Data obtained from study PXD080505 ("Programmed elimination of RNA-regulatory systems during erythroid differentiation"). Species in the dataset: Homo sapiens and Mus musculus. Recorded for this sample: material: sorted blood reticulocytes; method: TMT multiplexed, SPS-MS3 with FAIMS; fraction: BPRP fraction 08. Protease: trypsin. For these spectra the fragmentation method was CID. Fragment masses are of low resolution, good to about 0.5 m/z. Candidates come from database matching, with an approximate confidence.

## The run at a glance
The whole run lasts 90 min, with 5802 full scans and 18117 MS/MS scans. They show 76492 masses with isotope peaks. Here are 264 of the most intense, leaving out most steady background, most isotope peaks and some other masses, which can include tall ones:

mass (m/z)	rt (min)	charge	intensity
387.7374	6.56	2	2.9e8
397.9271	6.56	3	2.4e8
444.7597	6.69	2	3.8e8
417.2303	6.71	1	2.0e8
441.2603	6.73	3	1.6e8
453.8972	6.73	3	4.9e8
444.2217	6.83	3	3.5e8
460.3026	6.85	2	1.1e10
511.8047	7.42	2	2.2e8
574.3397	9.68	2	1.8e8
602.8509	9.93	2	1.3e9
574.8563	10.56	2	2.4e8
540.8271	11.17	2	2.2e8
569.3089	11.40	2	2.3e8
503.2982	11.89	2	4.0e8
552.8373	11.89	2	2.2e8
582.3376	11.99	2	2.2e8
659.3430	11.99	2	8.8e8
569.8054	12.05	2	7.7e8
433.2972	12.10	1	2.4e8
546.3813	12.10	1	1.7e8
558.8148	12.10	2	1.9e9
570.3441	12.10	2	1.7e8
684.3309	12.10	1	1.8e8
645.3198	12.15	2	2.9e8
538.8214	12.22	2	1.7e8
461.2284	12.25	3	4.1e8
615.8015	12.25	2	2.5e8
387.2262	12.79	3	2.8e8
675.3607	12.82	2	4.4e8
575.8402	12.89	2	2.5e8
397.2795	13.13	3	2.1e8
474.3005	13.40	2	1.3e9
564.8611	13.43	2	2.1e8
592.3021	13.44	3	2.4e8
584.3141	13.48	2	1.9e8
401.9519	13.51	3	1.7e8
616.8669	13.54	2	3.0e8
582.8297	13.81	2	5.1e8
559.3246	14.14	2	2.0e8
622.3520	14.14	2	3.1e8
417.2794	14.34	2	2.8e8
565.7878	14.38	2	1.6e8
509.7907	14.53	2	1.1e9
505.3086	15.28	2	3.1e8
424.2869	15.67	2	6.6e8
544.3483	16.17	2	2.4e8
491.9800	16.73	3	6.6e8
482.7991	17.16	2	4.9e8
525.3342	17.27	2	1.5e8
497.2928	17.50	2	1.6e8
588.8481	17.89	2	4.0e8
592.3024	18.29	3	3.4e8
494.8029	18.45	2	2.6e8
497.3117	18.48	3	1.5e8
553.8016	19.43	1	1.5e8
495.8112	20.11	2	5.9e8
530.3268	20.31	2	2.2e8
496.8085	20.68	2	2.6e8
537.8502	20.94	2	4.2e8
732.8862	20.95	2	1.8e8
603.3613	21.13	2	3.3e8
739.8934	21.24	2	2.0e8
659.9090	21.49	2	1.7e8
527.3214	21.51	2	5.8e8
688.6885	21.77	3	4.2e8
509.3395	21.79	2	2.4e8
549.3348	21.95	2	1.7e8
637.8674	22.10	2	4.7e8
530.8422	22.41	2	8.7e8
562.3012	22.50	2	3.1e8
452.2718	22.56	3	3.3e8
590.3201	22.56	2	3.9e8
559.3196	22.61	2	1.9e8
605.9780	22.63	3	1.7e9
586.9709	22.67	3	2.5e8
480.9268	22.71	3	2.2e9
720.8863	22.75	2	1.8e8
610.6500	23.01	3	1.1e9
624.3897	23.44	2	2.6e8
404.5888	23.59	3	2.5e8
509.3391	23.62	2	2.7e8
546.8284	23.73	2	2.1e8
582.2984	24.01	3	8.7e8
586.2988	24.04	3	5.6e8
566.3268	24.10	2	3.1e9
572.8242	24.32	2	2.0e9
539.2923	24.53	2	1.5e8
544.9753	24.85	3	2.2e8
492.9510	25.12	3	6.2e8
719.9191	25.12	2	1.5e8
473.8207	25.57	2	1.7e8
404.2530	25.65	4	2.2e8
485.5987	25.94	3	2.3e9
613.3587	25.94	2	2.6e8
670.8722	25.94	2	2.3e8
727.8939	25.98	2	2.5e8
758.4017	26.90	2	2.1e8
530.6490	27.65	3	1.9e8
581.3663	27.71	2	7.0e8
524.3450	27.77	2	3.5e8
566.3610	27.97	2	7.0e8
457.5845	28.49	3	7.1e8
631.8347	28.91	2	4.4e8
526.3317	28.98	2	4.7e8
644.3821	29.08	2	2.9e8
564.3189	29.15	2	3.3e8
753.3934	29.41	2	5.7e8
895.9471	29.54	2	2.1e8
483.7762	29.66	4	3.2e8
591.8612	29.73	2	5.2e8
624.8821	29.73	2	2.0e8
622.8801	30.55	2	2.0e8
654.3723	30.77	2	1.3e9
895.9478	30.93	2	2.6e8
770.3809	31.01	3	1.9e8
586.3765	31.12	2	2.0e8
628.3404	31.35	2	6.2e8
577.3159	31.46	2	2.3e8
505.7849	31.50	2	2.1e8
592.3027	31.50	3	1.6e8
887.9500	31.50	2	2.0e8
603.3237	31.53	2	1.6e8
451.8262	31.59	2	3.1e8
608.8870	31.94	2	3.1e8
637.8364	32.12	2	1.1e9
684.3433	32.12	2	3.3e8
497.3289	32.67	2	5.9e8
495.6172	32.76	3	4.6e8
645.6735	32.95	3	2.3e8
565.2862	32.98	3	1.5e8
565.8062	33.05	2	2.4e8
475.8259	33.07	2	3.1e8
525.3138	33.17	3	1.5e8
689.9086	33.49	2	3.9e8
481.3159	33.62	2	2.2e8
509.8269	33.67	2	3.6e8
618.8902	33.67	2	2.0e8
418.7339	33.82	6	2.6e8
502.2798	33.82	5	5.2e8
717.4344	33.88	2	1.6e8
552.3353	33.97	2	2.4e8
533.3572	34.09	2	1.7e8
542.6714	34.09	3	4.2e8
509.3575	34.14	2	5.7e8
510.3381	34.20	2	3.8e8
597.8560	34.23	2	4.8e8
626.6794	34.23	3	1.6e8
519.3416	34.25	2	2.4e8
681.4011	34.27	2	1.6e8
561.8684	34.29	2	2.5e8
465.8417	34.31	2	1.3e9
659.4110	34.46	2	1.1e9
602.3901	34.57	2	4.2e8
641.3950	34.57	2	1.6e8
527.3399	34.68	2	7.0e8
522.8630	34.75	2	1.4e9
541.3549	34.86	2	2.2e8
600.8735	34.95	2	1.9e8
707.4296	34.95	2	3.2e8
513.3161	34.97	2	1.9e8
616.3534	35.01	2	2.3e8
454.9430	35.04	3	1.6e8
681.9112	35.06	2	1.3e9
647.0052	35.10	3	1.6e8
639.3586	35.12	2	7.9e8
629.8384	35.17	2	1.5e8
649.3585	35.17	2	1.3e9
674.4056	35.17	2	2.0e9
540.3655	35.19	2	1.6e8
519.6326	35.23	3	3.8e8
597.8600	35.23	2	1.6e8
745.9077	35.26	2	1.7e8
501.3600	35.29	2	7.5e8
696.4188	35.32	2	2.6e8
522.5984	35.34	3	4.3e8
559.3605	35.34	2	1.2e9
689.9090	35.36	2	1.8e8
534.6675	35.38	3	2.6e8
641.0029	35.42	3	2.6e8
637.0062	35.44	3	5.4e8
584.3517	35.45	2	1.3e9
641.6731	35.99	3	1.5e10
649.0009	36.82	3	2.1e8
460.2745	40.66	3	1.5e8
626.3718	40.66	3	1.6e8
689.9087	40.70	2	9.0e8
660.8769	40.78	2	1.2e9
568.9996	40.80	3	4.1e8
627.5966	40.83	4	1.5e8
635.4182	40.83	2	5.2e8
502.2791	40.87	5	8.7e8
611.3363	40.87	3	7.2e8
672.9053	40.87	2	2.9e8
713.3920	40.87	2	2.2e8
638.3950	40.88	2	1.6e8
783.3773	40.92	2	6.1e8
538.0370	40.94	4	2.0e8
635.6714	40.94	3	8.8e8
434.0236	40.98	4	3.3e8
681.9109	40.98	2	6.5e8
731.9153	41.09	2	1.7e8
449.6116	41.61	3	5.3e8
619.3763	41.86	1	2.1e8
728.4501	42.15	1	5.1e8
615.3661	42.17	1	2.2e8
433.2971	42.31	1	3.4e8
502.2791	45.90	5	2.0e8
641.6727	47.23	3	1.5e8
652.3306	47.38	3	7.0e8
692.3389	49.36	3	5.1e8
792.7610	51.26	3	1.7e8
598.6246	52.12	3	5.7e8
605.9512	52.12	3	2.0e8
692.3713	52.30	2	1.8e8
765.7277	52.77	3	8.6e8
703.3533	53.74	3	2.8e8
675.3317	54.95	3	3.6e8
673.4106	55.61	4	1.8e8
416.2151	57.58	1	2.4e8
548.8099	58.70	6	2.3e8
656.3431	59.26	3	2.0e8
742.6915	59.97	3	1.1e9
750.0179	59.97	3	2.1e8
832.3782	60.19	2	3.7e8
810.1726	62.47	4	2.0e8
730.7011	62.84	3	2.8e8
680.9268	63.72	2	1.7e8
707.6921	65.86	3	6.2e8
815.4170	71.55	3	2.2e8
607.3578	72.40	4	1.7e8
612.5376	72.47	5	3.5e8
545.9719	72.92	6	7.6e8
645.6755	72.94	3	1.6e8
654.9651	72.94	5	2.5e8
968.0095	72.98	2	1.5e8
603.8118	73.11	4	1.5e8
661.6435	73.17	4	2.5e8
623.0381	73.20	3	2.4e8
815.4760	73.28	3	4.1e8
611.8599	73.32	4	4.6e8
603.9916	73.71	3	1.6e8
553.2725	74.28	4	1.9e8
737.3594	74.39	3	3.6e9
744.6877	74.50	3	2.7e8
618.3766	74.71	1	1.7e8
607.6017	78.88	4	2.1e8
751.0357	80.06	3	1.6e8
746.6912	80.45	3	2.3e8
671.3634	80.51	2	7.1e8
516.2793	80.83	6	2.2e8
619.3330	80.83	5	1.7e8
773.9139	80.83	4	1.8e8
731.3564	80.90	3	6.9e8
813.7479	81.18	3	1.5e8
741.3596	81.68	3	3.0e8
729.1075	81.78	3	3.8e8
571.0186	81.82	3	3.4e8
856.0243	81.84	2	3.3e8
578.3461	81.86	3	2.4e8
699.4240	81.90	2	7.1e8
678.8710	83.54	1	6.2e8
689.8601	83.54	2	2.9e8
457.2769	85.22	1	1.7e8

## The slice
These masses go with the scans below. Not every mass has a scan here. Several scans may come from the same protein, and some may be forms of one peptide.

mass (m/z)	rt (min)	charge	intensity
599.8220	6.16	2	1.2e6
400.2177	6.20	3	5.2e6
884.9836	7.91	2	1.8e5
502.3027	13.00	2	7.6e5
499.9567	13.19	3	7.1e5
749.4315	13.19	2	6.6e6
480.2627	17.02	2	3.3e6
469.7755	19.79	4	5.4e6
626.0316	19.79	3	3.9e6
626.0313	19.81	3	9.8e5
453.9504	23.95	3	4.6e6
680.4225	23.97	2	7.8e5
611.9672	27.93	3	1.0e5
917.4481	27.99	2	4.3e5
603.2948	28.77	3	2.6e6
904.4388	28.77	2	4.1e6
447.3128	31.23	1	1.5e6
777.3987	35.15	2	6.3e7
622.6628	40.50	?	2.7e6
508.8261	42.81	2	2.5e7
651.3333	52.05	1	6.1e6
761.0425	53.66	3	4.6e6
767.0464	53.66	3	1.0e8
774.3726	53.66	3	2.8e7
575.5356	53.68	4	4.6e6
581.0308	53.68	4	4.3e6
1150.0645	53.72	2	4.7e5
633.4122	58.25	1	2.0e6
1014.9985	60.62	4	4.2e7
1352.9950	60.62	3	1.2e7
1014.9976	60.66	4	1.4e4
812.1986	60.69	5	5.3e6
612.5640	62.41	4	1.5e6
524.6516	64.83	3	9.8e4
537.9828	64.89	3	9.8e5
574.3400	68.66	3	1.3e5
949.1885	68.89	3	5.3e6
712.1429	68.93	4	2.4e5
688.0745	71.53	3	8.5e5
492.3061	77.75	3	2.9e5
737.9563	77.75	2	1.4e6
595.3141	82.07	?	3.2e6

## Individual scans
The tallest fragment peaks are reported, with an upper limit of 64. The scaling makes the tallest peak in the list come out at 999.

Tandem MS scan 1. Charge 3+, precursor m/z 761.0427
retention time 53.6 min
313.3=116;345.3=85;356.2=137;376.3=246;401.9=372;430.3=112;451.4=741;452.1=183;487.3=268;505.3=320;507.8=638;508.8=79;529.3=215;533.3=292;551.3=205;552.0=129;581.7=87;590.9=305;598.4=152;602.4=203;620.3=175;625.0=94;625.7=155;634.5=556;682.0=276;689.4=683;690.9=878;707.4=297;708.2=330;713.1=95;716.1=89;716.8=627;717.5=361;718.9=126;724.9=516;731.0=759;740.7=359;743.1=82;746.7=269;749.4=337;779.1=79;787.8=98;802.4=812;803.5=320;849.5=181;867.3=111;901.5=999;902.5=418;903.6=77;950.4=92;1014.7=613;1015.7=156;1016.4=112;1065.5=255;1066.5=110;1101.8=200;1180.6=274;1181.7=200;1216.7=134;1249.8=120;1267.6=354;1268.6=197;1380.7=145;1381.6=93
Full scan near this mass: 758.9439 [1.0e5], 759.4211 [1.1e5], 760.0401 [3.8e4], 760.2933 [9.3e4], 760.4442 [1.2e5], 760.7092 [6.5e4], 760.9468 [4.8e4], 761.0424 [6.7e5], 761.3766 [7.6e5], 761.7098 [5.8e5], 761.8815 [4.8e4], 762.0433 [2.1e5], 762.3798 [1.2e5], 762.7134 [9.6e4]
Likeliest peptide: no peptide assigned

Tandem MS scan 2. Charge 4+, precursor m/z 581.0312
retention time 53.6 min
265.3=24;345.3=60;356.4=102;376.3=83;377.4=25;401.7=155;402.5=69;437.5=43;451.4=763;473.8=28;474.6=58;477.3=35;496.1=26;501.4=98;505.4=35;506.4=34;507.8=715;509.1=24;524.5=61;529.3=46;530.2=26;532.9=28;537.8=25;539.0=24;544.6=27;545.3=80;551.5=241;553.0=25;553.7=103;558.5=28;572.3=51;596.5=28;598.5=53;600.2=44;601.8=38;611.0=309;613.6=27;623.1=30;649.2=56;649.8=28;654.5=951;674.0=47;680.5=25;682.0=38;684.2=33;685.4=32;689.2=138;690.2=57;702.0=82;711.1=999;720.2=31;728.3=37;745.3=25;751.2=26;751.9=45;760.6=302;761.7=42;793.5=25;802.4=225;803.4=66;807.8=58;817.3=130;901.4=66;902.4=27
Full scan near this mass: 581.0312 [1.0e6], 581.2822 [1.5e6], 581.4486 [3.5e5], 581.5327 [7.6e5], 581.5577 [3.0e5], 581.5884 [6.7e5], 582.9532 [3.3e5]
Likeliest peptide: [+229.1629]-EAVC[+57.0215]IVLSDDTC[+57.0215]SDEK[+229.1629] + a sodium ion in place of a proton (+21.982 Da) (site open) 90%
Protein: Transitional endoplasmic reticulum ATPase (Vcp, Q01853)
Annotation:
376.3 → y_1
377.4 → y_1 isotope
401.7 → b_5(2+)
451.4 → b_6(2+)
501.4 → a_3
505.4 → y_2
507.8 → b_7(2+)
529.3 → b_3
551.5 → b_8(2+)
553.7 → y_7(2+)
611.0 → y_8(2+)
654.5 → y_9(2+)
689.2 → b_4
690.2 → b_4 isotope
702.0 → y_10-H2O(2+)
711.1 → y_10(2+)
760.6 → y_11(2+)
802.4 → b_5
803.4 → b_5 isotope
817.3 → y_12(2+)
901.4 → b_6
902.4 → b_6 isotope

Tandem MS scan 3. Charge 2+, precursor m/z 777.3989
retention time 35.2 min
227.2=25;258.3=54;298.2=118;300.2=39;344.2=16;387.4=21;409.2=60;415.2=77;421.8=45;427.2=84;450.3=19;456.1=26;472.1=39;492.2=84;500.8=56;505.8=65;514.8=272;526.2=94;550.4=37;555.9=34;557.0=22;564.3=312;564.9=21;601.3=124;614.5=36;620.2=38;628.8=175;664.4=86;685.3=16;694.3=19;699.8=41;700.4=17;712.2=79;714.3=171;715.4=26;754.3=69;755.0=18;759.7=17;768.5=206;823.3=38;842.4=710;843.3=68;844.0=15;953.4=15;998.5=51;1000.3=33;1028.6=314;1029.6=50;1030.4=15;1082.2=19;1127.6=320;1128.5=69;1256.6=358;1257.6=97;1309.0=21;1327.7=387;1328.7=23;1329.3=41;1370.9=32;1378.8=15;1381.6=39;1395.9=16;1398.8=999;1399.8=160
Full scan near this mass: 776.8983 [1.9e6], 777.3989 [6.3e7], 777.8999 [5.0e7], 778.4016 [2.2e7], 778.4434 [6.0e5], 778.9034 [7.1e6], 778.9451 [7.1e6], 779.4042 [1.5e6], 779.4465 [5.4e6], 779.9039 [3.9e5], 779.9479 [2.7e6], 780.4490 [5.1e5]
Likeliest peptide: [+229.1629]-NQELQWVEAAH 99%
Protein: Band 3 anion transport protein (Slc4a1, P04919)
Annotation:
227.2 → y_2
298.2 → y_3
344.2 → b_1
409.2 → y_4-H2O
427.2 → y_4
526.2 → y_5
601.3 → b_3
712.2 → y_6
714.3 → b_4
715.4 → b_4 isotope
768.5 → precursor-H2O(2+)
823.3 → y_7-NH3
842.4 → b_5
843.3 → b_5 isotope
1028.6 → b_6
1029.6 → b_6 isotope
1127.6 → b_7
1128.5 → b_7 isotope
1256.6 → b_8
1257.6 → b_8 isotope
1327.7 → b_9
1328.7 → b_9 isotope
1398.8 → b_10
1399.8 → b_10 isotope

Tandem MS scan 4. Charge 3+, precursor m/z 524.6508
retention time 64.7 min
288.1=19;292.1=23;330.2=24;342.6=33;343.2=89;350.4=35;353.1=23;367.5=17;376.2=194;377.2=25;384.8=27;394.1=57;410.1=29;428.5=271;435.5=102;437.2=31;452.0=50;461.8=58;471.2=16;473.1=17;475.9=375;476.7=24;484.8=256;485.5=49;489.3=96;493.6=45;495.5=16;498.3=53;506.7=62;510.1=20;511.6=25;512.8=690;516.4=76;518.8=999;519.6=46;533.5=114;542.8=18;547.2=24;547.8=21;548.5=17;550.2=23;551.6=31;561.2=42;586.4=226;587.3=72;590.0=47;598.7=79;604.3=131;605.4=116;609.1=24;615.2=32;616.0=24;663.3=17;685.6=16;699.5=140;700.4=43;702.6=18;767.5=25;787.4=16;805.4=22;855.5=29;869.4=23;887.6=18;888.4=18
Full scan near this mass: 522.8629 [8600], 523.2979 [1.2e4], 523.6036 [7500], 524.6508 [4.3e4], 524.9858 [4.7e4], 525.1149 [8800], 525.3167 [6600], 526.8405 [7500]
Likeliest peptide: [+229.1629]-QIDLS[-18.0106]TVDLK[+229.1629] 55% or [+229.1629]-QIDLST[-18.0106]VDLK[+229.1629] 30%
The fragments leave the site open.
Protein: Mesencephalic astrocyte-derived neurotrophic factor (Manf, Q9CXI5)
Annotation, taking the likeliest candidate:
330.2 → a_1
376.2 → y_1
377.2 → y_1 isotope
428.5 → y_6-H2O(2+)
435.5 → b_6(2+)
475.9 → b_7-H2O(2+)
484.8 → b_7(2+) or y_7-H2O(2+)
489.3 → y_2
518.8 → precursor-H2O(3+)
533.5 → b_8-H2O(2+)
586.4 → b_3 or y_3-H2O
604.3 → y_3
699.5 → b_4
700.4 → b_4 isotope
869.4 → b_6

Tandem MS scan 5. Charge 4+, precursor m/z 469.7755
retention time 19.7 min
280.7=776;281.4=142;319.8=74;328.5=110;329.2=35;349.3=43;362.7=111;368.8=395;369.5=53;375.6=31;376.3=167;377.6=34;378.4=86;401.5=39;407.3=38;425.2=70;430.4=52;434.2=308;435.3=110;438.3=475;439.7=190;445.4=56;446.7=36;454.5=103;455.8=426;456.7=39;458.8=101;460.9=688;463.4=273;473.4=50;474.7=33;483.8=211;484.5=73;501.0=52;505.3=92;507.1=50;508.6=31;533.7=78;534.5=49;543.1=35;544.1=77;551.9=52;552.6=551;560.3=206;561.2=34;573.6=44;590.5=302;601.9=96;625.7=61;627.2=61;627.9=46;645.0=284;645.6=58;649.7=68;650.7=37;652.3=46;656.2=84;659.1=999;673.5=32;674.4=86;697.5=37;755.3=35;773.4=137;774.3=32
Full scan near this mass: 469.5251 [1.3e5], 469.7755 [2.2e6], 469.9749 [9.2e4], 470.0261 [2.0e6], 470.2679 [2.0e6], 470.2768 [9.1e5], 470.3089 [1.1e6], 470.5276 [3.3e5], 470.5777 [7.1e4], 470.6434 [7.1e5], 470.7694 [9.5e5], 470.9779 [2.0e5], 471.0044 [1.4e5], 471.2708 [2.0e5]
Likeliest peptide: [+229.1629]-ANGTTVHVGIHPSK[+229.1629] 99%
Protein: Large ribosomal subunit protein uL24 (Rpl26, P61255) (or a close relative)
Annotation:
280.7 → y_3(2+)
368.8 → y_8(3+)
376.3 → y_1
439.7 → b_11(3+)
455.8 → b_7(2+)
463.4 → y_2
483.8 → y_7(2+)
505.3 → b_8(2+)
552.6 → y_8(2+)
560.3 → y_3
561.2 → y_3 isotope
590.5 → b_10(2+)
601.9 → y_9(2+)
659.1 → b_11(2+)
674.4 → b_5
697.5 → y_4
773.4 → b_6
774.3 → b_6 isotope

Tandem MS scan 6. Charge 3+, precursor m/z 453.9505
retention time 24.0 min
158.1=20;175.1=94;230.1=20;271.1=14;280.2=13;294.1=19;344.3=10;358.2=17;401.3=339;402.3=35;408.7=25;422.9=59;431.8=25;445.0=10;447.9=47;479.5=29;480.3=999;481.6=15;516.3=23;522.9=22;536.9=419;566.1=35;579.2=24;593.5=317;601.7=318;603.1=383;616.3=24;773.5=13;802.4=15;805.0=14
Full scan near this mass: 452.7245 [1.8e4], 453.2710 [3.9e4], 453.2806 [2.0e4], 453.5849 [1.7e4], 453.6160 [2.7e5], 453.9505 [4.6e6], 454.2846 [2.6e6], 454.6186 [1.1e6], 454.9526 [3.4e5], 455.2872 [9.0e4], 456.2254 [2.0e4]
Likeliest peptide: [+229.1629]-K[+229.1629]GAEDLLR 99%
Protein: Sorting nexin-15 (Snx15, Q91WE1)
Annotation:
175.1 → y_1
401.3 → y_3
402.3 → y_3 isotope
422.9 → b_4(2+)
480.3 → b_5(2+)
516.3 → y_4
536.9 → b_6(2+)
593.5 → b_7(2+)
773.5 → y_7

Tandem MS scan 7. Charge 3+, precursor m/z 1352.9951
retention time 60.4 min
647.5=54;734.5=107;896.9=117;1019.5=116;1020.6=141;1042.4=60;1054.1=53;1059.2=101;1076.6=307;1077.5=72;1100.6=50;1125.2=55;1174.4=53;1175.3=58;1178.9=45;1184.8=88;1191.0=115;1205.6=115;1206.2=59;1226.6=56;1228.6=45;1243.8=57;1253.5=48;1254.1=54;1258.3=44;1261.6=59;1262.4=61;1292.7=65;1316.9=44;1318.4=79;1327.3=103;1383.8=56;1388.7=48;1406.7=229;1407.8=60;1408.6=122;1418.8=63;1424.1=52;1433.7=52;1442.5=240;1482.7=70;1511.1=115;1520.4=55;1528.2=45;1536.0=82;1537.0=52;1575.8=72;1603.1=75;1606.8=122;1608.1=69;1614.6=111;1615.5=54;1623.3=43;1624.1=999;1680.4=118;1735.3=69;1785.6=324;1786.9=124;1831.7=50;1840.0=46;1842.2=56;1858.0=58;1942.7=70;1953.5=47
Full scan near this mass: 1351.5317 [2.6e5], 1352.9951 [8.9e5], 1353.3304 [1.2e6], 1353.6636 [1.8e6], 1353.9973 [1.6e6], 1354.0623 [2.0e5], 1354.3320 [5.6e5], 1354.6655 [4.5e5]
Likeliest peptide: SGGASEPLLPHQPSLETQLYC[+57.0215]GQAEGGSEGPSTSGTLK[+229.1629] 90%
Protein: Band 3 anion transport protein (Slc4a1, P04919)
Annotation:
647.5 → y_4
734.5 → y_5
896.9 → y_17(2+)
1019.5 → y_8
1076.6 → y_9
1077.5 → y_9 isotope
1174.4 → b_12
1205.6 → y_10
1261.6 → b_24(2+)
1292.7 → y_11
1388.7 → y_13-H2O
1406.7 → y_13
1407.8 → y_13 isotope
1442.5 → y_26(2+)
1511.1 → b_30-H2O(2+) or b_30-NH3(2+)
1606.8 → y_15
1623.3 → y_29(2+)

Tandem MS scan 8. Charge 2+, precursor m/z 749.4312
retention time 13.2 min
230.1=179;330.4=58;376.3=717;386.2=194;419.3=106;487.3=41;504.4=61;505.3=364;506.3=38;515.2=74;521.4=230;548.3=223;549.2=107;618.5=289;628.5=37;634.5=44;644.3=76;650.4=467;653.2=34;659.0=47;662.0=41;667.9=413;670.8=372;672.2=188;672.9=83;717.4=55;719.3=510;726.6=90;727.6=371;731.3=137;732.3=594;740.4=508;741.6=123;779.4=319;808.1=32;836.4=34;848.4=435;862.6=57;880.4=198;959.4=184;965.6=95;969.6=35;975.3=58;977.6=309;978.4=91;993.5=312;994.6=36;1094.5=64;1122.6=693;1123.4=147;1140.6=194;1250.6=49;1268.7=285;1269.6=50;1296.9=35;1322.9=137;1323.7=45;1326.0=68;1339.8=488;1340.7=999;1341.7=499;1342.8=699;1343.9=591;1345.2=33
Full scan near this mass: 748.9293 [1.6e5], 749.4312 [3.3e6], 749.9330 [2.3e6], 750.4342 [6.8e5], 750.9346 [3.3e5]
Likeliest peptide: YK[+229.1629]EETIEK[+229.1629] 99%
Protein: Large ribosomal subunit protein uL24 (Rpl26, P61255)
Annotation:
376.3 → y_1
487.3 → y_2-H2O
504.4 → b_2-NH3
505.3 → y_2
506.3 → y_2 isotope
521.4 → b_2
618.5 → y_3
650.4 → b_3
659.0 → y_7-H2O(2+)
667.9 → y_7(2+)
719.3 → y_4
740.4 → precursor-H2O(2+)
779.4 → b_4
848.4 → y_5
862.6 → b_5-H2O
880.4 → b_5
959.4 → y_6-H2O
977.6 → y_6
993.5 → b_6
994.6 → b_6 isotope
1094.5 → a_7
1122.6 → b_7

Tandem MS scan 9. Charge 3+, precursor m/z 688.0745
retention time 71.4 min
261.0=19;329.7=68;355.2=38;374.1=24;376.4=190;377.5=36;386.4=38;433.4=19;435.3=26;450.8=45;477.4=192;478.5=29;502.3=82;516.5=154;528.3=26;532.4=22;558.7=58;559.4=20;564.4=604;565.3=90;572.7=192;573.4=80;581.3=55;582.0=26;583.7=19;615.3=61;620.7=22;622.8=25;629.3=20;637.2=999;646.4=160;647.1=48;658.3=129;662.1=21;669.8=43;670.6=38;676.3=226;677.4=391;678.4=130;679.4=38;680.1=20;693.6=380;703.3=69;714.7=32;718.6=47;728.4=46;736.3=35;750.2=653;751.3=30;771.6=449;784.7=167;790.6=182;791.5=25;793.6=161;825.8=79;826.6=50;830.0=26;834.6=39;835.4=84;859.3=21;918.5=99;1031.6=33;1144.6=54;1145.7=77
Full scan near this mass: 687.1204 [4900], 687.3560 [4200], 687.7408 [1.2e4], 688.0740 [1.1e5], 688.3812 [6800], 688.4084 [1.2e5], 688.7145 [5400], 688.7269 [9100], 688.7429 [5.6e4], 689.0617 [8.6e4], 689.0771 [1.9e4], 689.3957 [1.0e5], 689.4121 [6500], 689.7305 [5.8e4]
Likeliest peptide: [+229.1629]-YQHLPYIQIISTK[+229.1629] 95%
Protein: Inositol polyphosphate 5-phosphatase K (Inpp5k, Q8C5L6)
Annotation:
376.4 → y_1
377.5 → y_1 isotope
386.4 → b_4(2+)
477.4 → y_2
478.5 → y_2 isotope
516.5 → b_6(2+) or y_7(2+)
564.4 → y_3
565.3 → y_3 isotope
572.7 → b_7(2+)
637.2 → b_8(2+)
646.4 → y_9(2+)
658.3 → b_3
677.4 → y_4
678.4 → y_4 isotope
693.6 → b_9(2+)
750.2 → b_10(2+)
771.6 → y_11(2+)
784.7 → b_11-H2O(2+)
790.6 → y_5
791.5 → y_5 isotope
793.6 → b_11(2+)
918.5 → y_6
1144.6 → b_7

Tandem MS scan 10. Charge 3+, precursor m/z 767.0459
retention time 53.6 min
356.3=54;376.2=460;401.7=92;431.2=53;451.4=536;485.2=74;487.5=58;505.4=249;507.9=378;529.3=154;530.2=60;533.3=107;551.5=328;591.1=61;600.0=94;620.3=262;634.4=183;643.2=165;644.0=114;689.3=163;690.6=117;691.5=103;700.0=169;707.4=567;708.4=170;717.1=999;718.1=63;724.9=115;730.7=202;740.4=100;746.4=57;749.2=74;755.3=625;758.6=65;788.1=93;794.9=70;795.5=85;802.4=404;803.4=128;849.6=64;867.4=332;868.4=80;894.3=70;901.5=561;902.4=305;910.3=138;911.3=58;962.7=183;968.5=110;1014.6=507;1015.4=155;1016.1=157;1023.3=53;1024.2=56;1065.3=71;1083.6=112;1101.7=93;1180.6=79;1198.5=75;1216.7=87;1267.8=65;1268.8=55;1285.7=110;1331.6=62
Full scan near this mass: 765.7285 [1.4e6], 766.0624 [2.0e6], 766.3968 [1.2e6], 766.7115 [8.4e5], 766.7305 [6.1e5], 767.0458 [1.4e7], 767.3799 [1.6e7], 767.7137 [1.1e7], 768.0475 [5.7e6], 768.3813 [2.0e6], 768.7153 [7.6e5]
Compared with scan 2, the neutral mass is about 21.98 Da lighter. Shared peaks include scan 2's b_5, b_5(2+), b_6, b_6(2+), b_7(2+), b_8(2+), y_1 and y_2. Shifted by that mass, divided by the ion's charge: that scan's y_9(2+) to 643.2, y_10(2+) to 700.0, y_11(2+) to 749.2.
Likeliest peptide: [+229.1629]-EAVC[+57.0215]IVLSDDTC[+57.0215]SDEK[+229.1629] 99%
Protein: Transitional endoplasmic reticulum ATPase (Vcp, Q01853)
Annotation:
376.2 → y_1
401.7 → b_5(2+)
451.4 → b_6(2+)
505.4 → y_2
507.9 → b_7(2+)
529.3 → b_3
530.2 → b_3 isotope
551.5 → b_8(2+)
600.0 → y_8(2+) or b_9-H2O(2+)
620.3 → y_3
634.4 → y_9-H2O(2+)
643.2 → y_9(2+)
689.3 → b_4
700.0 → y_10(2+)
707.4 → y_4
708.4 → y_4 isotope
717.1 → b_11(2+)
740.4 → y_11-H2O(2+)
749.2 → y_11(2+)
788.1 → b_12-H2O(2+)
802.4 → b_5
803.4 → b_5 isotope
867.4 → y_5
868.4 → y_5 isotope
901.5 → b_6
902.4 → b_6 isotope
962.7 → b_15(2+)
968.5 → y_6
1014.6 → b_7
1015.4 → b_7 isotope
1083.6 → y_7 or b_8-H2O
1101.7 → b_8
1198.5 → y_8
1216.7 → b_9
1331.6 → b_10

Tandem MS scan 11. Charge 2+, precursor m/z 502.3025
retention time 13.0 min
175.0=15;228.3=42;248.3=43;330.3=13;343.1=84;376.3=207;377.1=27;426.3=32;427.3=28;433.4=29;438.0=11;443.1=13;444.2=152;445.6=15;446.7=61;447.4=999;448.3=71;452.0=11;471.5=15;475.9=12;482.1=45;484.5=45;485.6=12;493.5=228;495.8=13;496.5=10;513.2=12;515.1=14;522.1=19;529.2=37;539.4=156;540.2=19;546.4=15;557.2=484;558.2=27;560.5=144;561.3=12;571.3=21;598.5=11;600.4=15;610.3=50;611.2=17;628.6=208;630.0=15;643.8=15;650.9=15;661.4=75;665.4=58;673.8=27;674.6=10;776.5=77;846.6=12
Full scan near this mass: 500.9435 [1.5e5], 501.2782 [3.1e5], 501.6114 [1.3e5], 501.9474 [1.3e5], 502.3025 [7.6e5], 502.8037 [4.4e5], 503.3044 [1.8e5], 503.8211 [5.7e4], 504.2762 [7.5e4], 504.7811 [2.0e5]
Likeliest peptide: INDTIAK[+229.1629] 50% or LNDTLAK[+229.1629] 50%
I/L variants: identical fragment masses.
Protein: C2 domain-containing protein 5 (C2cd5, Q7TPS5) (or a close relative)
Annotation, taking the likeliest candidate:
228.3 → b_2
343.1 → b_3
376.3 → y_1
377.1 → y_1 isotope
426.3 → b_4-H2O
444.2 → b_4
447.4 → y_2
448.3 → y_2 isotope
493.5 → precursor-H2O(2+)
529.2 → a_5
539.4 → b_5-H2O
557.2 → b_5
558.2 → b_5 isotope
560.5 → y_3
561.3 → y_3 isotope
610.3 → b_6-H2O
628.6 → b_6
661.4 → y_4
776.5 → y_5

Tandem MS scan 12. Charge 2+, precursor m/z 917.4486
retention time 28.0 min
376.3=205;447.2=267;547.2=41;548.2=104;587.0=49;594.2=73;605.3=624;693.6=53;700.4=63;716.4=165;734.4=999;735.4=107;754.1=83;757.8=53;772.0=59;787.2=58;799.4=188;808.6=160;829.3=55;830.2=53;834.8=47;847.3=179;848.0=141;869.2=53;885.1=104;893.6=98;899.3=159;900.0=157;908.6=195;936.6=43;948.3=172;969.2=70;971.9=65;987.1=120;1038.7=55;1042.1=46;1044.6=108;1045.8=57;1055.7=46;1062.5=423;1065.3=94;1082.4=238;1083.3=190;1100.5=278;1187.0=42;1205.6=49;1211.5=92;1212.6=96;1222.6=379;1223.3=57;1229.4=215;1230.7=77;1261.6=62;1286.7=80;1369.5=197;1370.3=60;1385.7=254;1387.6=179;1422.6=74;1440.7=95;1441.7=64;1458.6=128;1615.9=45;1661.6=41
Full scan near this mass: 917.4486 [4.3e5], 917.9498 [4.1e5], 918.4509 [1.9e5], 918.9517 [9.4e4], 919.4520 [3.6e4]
Likeliest peptide: FATEYC[+57.0215]NTIEGTAK[+229.1629] 99%
Protein: Dynamin-1-like protein (Dnm1l, Q8K1M6)
Annotation:
376.3 → y_1
447.2 → y_2
548.2 → y_3
594.2 → b_5-H2O
605.3 → y_4
716.4 → y_5-H2O
734.4 → y_5
735.4 → y_5 isotope
754.1 → b_6-H2O
757.8 → y_11(2+)
799.4 → y_12-H2O(2+)
808.6 → y_12(2+)
847.3 → y_6
869.2 → b_7-NH3
908.6 → precursor-H2O(2+)
948.3 → y_7
969.2 → b_8-H2O
987.1 → b_8
1044.6 → y_8-H2O
1062.5 → y_8
1082.4 → b_9-H2O
1083.3 → b_9-H2O isotope
1100.5 → b_9
1205.6 → y_9-NH3
1211.5 → b_10-H2O
1222.6 → y_9
1229.4 → b_10
1369.5 → b_12-H2O
1370.3 → b_12-H2O isotope
1385.7 → y_10
1387.6 → b_12
1440.7 → b_13-H2O
1441.7 → b_13-H2O isotope
1458.6 → b_13

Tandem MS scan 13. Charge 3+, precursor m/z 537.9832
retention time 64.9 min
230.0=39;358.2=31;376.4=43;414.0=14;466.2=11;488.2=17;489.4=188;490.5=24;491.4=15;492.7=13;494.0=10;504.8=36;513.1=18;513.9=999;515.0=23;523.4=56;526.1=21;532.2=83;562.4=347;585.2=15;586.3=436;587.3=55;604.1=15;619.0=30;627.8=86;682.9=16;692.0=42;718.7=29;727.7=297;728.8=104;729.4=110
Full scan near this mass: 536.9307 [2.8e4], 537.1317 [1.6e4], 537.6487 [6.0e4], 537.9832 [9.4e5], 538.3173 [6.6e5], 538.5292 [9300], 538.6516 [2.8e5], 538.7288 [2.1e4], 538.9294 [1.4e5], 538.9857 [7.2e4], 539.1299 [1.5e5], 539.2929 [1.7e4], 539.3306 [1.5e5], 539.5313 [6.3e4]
Likeliest peptide: [+229.1629]-QIDLSTVDLK[+229.1629] with a sodium ion in place of a proton (+21.982 Da) (unlocalised) 90%
Protein: Mesencephalic astrocyte-derived neurotrophic factor (Manf, Q9CXI5)
Annotation:
376.4 → y_1
489.4 → y_2
490.5 → y_2 isotope
504.8 → y_7-H2O(2+)
513.9 → y_7(2+)
532.2 → precursor-H2O(3+)
562.4 → b_8(2+)
586.3 → b_3
587.3 → b_3 isotope
627.8 → y_9(2+)

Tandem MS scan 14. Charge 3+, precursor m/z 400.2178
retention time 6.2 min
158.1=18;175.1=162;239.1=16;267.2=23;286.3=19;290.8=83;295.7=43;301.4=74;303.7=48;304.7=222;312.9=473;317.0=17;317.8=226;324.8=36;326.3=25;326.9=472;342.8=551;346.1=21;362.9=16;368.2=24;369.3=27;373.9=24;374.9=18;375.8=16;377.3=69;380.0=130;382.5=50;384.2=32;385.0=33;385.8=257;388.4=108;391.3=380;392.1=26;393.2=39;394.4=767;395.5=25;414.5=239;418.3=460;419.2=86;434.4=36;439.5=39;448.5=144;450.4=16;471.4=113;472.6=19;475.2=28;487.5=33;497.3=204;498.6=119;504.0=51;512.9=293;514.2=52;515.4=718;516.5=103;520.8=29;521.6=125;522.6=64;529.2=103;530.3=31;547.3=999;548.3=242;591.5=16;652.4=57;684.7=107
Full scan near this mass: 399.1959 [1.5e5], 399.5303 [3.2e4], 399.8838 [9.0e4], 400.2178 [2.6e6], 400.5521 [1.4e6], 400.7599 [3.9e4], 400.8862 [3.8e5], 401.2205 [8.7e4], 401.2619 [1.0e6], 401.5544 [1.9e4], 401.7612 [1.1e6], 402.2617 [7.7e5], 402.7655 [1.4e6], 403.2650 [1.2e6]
Likeliest peptide: [+229.1629]-ALTHENER 99%
Protein: Optineurin (Optn, Q8K3K8)
Annotation:
175.1 → y_1
301.4 → b_1
317.8 → b_4-H2O(2+)
326.9 → b_4(2+)
342.8 → y_5(2+)
391.3 → b_5(2+)
394.4 → precursor-H2O(3+)
414.5 → b_2
418.3 → y_3
419.2 → y_3 isotope
448.5 → b_6(2+)
512.9 → b_7(2+)
515.4 → b_3
516.5 → b_3 isotope
547.3 → y_4
548.3 → y_4 isotope
652.4 → b_4

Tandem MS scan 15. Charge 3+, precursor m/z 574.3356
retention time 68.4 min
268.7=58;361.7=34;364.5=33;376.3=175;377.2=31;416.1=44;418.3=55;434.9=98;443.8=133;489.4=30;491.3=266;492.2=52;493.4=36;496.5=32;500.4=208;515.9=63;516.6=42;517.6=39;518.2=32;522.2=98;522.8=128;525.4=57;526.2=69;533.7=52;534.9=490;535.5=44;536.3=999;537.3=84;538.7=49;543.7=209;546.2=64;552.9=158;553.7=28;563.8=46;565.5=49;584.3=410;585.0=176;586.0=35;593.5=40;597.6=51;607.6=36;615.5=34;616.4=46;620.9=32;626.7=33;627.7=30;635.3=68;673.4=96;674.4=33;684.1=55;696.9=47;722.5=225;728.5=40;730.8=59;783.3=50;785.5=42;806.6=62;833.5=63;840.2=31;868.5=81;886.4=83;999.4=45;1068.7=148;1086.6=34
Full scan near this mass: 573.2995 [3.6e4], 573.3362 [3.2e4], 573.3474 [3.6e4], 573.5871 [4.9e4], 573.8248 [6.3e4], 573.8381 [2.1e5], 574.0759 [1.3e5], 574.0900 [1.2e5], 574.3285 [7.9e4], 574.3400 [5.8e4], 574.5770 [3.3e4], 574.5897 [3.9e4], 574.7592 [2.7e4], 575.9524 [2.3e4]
Likeliest peptide: [+229.1629]-LLEEATISVC[+57.0215]K[+229.1629] 99%
Protein: Dymeclin (Dym, Q8CHY3)
Annotation:
376.3 → y_1
377.2 → y_1 isotope
418.3 → y_5(2+)
434.9 → b_6-H2O(2+)
443.8 → b_6(2+)
491.3 → b_7-H2O(2+)
500.4 → b_7(2+)
518.2 → y_2-H2O
534.9 → b_8-H2O(2+)
536.3 → y_2
537.3 → y_2 isotope
543.7 → b_8(2+)
584.3 → b_9-H2O(2+)
635.3 → y_3
673.4 → b_10(2+)
722.5 → y_4
785.5 → b_5
868.5 → b_6-H2O
886.4 → b_6
1068.7 → b_8-H2O
1086.6 → b_8

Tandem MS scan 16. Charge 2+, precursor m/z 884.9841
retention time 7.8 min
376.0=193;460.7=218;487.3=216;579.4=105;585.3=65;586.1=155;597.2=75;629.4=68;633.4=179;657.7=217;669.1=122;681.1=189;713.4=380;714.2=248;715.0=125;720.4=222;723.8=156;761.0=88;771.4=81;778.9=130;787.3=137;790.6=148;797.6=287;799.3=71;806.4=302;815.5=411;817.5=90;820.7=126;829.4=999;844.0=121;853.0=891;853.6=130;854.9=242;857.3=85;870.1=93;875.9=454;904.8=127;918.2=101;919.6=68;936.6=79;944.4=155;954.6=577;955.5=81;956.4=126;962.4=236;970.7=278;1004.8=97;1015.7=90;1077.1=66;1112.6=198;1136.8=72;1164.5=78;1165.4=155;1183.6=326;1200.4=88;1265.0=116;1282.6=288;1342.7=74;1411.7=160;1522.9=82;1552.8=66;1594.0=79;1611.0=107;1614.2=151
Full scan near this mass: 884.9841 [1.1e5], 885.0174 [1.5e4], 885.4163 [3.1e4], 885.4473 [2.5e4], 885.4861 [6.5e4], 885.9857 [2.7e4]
Likeliest peptide: [+229.1629]-QEVAGTPHSGAEK[+229.1629] 99%
Protein: Tyrosine-protein phosphatase non-receptor type 12 (Ptpn12, P35831)
Annotation:
376.0 → y_1
487.3 → b_2
586.1 → b_3
597.2 → b_10(2+)
629.4 → a_4
633.4 → y_4
714.2 → b_5
715.0 → b_5 isotope
720.4 → y_5
797.6 → b_6-H2O
815.5 → b_6
857.3 → y_6
875.9 → precursor-H2O(2+)
936.6 → y_7-H2O
954.6 → y_7
955.5 → y_7 isotope
1112.6 → y_9
1136.8 → b_9
1183.6 → y_10
1282.6 → y_11
1411.7 → y_12

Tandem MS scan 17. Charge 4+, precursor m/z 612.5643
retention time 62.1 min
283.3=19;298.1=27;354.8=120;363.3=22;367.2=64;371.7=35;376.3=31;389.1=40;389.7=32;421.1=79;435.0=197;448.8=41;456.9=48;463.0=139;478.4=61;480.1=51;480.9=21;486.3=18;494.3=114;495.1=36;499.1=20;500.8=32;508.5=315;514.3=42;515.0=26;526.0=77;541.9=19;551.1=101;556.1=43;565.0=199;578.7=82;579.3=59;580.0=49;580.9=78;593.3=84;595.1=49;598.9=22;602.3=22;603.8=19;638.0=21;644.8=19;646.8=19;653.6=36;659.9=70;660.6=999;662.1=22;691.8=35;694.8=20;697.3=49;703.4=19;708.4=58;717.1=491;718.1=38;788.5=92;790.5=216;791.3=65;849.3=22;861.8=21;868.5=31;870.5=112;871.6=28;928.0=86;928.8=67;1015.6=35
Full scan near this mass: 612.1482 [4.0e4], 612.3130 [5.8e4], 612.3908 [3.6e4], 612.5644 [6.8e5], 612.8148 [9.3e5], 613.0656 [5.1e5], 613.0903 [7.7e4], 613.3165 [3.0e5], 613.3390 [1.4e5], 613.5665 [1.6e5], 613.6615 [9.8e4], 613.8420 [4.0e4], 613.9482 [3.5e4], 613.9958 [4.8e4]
Likeliest peptide: [+229.1629]-HLLDC[+57.0215]FIYEDQIRPQDR 99%
Protein: Band 3 anion transport protein (Slc4a1, P04919)
Annotation:
354.8 → b_4(2+)
367.2 → b_1
435.0 → b_5(2+)
508.5 → b_6(2+)
514.3 → y_8(2+)
565.0 → b_7(2+)
578.7 → y_9(2+)
593.3 → b_3
660.6 → y_10(2+)
708.4 → b_4
717.1 → y_11(2+)
790.5 → y_12(2+)
868.5 → b_5
870.5 → y_13(2+)
928.0 → y_14(2+)

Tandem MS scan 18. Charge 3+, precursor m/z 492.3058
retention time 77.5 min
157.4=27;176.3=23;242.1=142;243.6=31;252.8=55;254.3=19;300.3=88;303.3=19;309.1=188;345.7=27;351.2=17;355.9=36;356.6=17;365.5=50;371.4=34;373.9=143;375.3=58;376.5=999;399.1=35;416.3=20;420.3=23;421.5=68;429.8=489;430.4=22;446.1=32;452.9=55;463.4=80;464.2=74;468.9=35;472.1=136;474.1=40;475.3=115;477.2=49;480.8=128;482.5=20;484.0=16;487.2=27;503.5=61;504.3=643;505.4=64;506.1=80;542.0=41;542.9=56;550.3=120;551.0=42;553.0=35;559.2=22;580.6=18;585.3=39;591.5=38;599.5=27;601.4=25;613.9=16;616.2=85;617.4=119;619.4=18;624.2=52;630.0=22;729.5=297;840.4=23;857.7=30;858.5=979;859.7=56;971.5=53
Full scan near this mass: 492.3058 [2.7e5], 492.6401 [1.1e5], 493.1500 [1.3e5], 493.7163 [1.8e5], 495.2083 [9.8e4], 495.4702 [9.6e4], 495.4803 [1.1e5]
Likeliest peptide: [+229.1629]-WSLLELQK[+229.1629] 99%
Protein: Band 3 anion transport protein (Slc4a1, P04919)
Annotation:
309.1 → y_3(2+) or b_3(2+)
373.9 → y_4(2+)
376.5 → y_1
416.3 → b_1
429.8 → b_5(2+)
475.3 → a_2
503.5 → b_2
504.3 → y_2
505.4 → y_2 isotope
550.3 → b_7(2+)
616.2 → b_3
617.4 → y_3
729.5 → b_4
858.5 → b_5
971.5 → b_6

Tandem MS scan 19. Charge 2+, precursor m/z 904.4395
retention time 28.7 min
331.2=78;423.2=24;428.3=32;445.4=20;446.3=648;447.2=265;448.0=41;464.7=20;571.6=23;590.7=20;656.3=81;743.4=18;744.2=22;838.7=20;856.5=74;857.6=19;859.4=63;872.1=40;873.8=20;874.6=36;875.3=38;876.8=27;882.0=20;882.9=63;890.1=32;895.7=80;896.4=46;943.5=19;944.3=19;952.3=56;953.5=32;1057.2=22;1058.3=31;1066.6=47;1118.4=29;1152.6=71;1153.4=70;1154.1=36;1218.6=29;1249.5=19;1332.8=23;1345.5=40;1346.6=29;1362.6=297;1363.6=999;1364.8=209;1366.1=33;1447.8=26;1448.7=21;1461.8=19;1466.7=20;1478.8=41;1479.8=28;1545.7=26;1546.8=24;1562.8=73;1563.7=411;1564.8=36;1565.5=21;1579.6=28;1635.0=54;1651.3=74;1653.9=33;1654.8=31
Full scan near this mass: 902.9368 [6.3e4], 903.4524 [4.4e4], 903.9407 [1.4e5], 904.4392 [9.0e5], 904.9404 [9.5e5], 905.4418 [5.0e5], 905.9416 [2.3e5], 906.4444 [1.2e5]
Likeliest peptide: [+229.1629]-TDPISLSNC[+57.0215]TEDAR 99%
Protein: Optineurin (Optn, Q8K3K8)
Annotation:
331.2 → b_1
428.3 → b_2-H2O
446.3 → b_2
447.2 → b_2 isotope
656.3 → b_4
743.4 → b_5
838.7 → b_6-H2O
856.5 → b_6
857.6 → b_6 isotope
943.5 → b_7
952.3 → y_8
1152.6 → y_10
1345.5 → y_12-NH3
1346.6 → y_12-NH3 isotope
1362.6 → y_12
1447.8 → b_11
1448.7 → b_11 isotope
1545.7 → b_12-NH3
1546.8 → b_12-NH3 isotope
1562.8 → b_12

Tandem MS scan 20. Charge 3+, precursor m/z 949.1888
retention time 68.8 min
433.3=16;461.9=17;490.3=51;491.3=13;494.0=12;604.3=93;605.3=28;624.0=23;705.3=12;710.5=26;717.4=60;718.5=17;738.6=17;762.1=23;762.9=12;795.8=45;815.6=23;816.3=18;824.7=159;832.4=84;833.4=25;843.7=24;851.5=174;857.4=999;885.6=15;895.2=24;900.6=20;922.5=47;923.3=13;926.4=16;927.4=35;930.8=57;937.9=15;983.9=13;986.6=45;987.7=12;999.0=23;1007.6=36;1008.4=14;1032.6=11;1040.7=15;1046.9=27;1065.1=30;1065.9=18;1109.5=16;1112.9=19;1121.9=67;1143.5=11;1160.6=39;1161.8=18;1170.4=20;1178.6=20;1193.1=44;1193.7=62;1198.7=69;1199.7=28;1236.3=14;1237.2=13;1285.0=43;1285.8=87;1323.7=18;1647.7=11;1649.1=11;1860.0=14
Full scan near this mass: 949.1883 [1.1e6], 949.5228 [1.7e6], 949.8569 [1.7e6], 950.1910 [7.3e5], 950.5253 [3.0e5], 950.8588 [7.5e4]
Likeliest peptide: YLPSPAK[+229.1629]PDPNLYNTLDLNGGK[+229.1629] 99%
Protein: Band 3 anion transport protein (Slc4a1, P04919)
Annotation:
490.3 → y_3
491.3 → y_3 isotope
604.3 → y_4
605.3 → y_4 isotope
717.4 → y_5
718.5 → y_5 isotope
762.1 → b_12(2+)
795.8 → y_18(3+)
824.7 → y_13(2+)
832.4 → y_6
833.4 → y_6 isotope
843.7 → b_13(2+)
851.5 → y_20-NH3(3+) or y_20-H2O(3+)
857.4 → y_20(3+)
895.2 → y_21(3+)
900.6 → b_14(2+)
930.8 → y_15(2+)
986.6 → b_7
987.7 → b_7 isotope
1007.6 → b_16(2+)
1065.1 → b_17(2+)
1121.9 → b_18(2+)
1160.6 → y_9
1161.8 → y_9 isotope
1193.1 → y_18(2+)
1198.7 → b_9
1199.7 → b_9 isotope
1285.0 → y_20(2+)
1860.0 → y_15

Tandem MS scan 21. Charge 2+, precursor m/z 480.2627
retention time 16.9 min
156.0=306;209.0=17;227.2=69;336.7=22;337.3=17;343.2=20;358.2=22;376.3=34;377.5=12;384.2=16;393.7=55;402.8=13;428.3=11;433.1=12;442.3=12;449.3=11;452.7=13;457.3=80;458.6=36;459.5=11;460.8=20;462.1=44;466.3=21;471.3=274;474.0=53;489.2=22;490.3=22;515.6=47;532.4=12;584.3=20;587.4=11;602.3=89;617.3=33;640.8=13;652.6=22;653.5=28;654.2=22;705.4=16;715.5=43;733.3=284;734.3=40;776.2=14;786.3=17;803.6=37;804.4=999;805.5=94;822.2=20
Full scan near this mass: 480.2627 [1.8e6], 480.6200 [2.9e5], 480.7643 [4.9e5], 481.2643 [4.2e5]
Likeliest peptide: [+229.1629]-ITASMAH 98%
Protein: Band 3 anion transport protein (Slc4a1, P04919)
Annotation:
156.0 → y_1
227.2 → y_2
343.2 → b_1
358.2 → y_3
471.3 → precursor-H2O(2+)
602.3 → b_4
617.3 → y_6
715.5 → b_5-H2O
733.3 → b_5
734.3 → b_5 isotope
804.4 → b_6
805.5 → b_6 isotope

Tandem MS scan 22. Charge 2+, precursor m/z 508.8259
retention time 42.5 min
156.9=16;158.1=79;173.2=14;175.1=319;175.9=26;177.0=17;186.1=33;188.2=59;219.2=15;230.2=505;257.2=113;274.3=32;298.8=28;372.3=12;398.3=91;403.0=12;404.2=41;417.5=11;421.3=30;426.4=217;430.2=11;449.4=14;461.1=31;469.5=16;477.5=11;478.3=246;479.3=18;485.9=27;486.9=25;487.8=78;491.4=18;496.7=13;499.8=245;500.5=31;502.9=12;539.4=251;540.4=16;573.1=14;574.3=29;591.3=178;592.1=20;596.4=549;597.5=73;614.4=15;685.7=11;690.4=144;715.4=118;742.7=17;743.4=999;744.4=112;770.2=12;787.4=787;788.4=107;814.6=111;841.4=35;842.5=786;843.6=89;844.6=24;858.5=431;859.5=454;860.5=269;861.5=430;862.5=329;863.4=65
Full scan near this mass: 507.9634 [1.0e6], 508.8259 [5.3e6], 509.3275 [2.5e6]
Likeliest peptide: [+229.1629]-PVLGFVR 99%
Protein: Band 3 anion transport protein (Slc4a1, P04919)
Annotation:
158.1 → y_1-NH3
175.1 → y_1
257.2 → y_2-NH3
274.3 → y_2
398.3 → a_2
404.2 → y_3-NH3
421.3 → y_3
426.4 → b_2
461.1 → y_4-NH3
478.3 → y_4
479.3 → y_4 isotope
499.8 → precursor-H2O(2+)
539.4 → b_3
540.4 → b_3 isotope
574.3 → y_5-NH3
591.3 → y_5
592.1 → y_5 isotope
596.4 → b_4
597.5 → b_4 isotope
690.4 → y_6
715.4 → a_5
743.4 → b_5
744.4 → b_5 isotope
842.5 → b_6
843.6 → b_6 isotope

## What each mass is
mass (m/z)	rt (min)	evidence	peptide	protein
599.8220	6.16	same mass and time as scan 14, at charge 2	[+229.1629]-ALTHENER	Optn
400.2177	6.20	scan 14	[+229.1629]-ALTHENER	Optn
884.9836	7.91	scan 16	[+229.1629]-QEVAGTPHSGAEK[+229.1629]	Ptpn12
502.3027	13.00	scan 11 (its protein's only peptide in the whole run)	INDTIAK[+229.1629] (I or L uncertain)	C2cd5 (or a close relative) (rests on one peptide)
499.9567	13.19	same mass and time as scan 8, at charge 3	YK[+229.1629]EETIEK[+229.1629]	Rpl26
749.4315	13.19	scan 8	YK[+229.1629]EETIEK[+229.1629]	Rpl26
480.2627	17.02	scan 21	[+229.1629]-ITASMAH	Slc4a1
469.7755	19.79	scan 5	[+229.1629]-ANGTTVHVGIHPSK[+229.1629]	Rpl26 (or a close relative)
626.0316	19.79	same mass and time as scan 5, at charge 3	[+229.1629]-ANGTTVHVGIHPSK[+229.1629]	Rpl26 (or a close relative)
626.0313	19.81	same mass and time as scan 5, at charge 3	[+229.1629]-ANGTTVHVGIHPSK[+229.1629]	Rpl26 (or a close relative)
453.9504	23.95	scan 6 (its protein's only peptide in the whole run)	[+229.1629]-K[+229.1629]GAEDLLR	Snx15 (rests on one peptide)
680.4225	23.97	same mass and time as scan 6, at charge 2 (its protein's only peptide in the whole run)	[+229.1629]-K[+229.1629]GAEDLLR	Snx15 (rests on one peptide)
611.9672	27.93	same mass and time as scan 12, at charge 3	FATEYC[+57.0215]NTIEGTAK[+229.1629]	Dnm1l
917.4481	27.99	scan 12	FATEYC[+57.0215]NTIEGTAK[+229.1629]	Dnm1l
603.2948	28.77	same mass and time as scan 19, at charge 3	[+229.1629]-TDPISLSNC[+57.0215]TEDAR	Optn
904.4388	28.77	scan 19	[+229.1629]-TDPISLSNC[+57.0215]TEDAR	Optn
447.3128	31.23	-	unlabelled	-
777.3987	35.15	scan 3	[+229.1629]-NQELQWVEAAH	Slc4a1
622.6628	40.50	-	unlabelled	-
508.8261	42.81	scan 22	[+229.1629]-PVLGFVR	Slc4a1
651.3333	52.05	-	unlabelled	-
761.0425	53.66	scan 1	unlabelled	-
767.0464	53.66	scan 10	[+229.1629]-EAVC[+57.0215]IVLSDDTC[+57.0215]SDEK[+229.1629]	Vcp
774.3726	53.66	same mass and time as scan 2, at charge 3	[+229.1629]-EAVC[+57.0215]IVLSDDTC[+57.0215]SDEK[+229.1629] with a sodium ion in place of a proton (+21.982 Da); the site is not settled	Vcp
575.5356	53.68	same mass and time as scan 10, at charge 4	[+229.1629]-EAVC[+57.0215]IVLSDDTC[+57.0215]SDEK[+229.1629]	Vcp
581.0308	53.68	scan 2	[+229.1629]-EAVC[+57.0215]IVLSDDTC[+57.0215]SDEK[+229.1629], carrying a sodium ion in place of a proton (+21.982 Da) at an undetermined site	Vcp
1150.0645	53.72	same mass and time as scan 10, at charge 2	[+229.1629]-EAVC[+57.0215]IVLSDDTC[+57.0215]SDEK[+229.1629]	Vcp
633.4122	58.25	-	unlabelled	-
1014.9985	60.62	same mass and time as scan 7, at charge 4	SGGASEPLLPHQPSLETQLYC[+57.0215]GQAEGGSEGPSTSGTLK[+229.1629]	Slc4a1
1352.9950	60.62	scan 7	SGGASEPLLPHQPSLETQLYC[+57.0215]GQAEGGSEGPSTSGTLK[+229.1629]	Slc4a1
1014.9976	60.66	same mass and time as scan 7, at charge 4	SGGASEPLLPHQPSLETQLYC[+57.0215]GQAEGGSEGPSTSGTLK[+229.1629]	Slc4a1
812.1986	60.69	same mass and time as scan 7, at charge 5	SGGASEPLLPHQPSLETQLYC[+57.0215]GQAEGGSEGPSTSGTLK[+229.1629]	Slc4a1
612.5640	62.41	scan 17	[+229.1629]-HLLDC[+57.0215]FIYEDQIRPQDR	Slc4a1
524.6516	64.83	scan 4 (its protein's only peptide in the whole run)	[+229.1629]-QIDLS[-18.0106]TVDLK[+229.1629] (site uncertain)	Manf (rests on one peptide)
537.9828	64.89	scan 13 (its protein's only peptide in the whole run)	[+229.1629]-QIDLSTVDLK[+229.1629] + a sodium ion in place of a proton (+21.982 Da) (site open)	Manf (rests on one peptide)
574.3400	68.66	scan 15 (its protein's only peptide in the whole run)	[+229.1629]-LLEEATISVC[+57.0215]K[+229.1629]	Dym (rests on one peptide)
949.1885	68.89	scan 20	YLPSPAK[+229.1629]PDPNLYNTLDLNGGK[+229.1629]	Slc4a1
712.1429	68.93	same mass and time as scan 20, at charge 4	YLPSPAK[+229.1629]PDPNLYNTLDLNGGK[+229.1629]	Slc4a1
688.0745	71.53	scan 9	[+229.1629]-YQHLPYIQIISTK[+229.1629]	Inpp5k
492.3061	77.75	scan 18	[+229.1629]-WSLLELQK[+229.1629]	Slc4a1
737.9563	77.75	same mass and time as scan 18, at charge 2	[+229.1629]-WSLLELQK[+229.1629]	Slc4a1
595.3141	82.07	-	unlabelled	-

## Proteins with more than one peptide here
- Scans 3, 7, 17, 18, 20, 21 and 22: 7 peptides of Band 3 anion transport protein (Slc4a1, P04919). These scans cover residues 84-94, 119-126, 148-164, 195-232, 253-259, 309-315 and 360-381 of its 929 residues.
- Scans 5 and 8: 2 peptides of Large ribosomal subunit protein uL24 (Rpl26, P61255). These scans cover residues 90-103 and 135-142 of its 145 residues. 1 of the peptides could also come from a close relative.
- Scans 14 and 19: 2 peptides of Optineurin (Optn, Q8K3K8). These scans cover residues 99-106 and 214-227 of its 584 residues.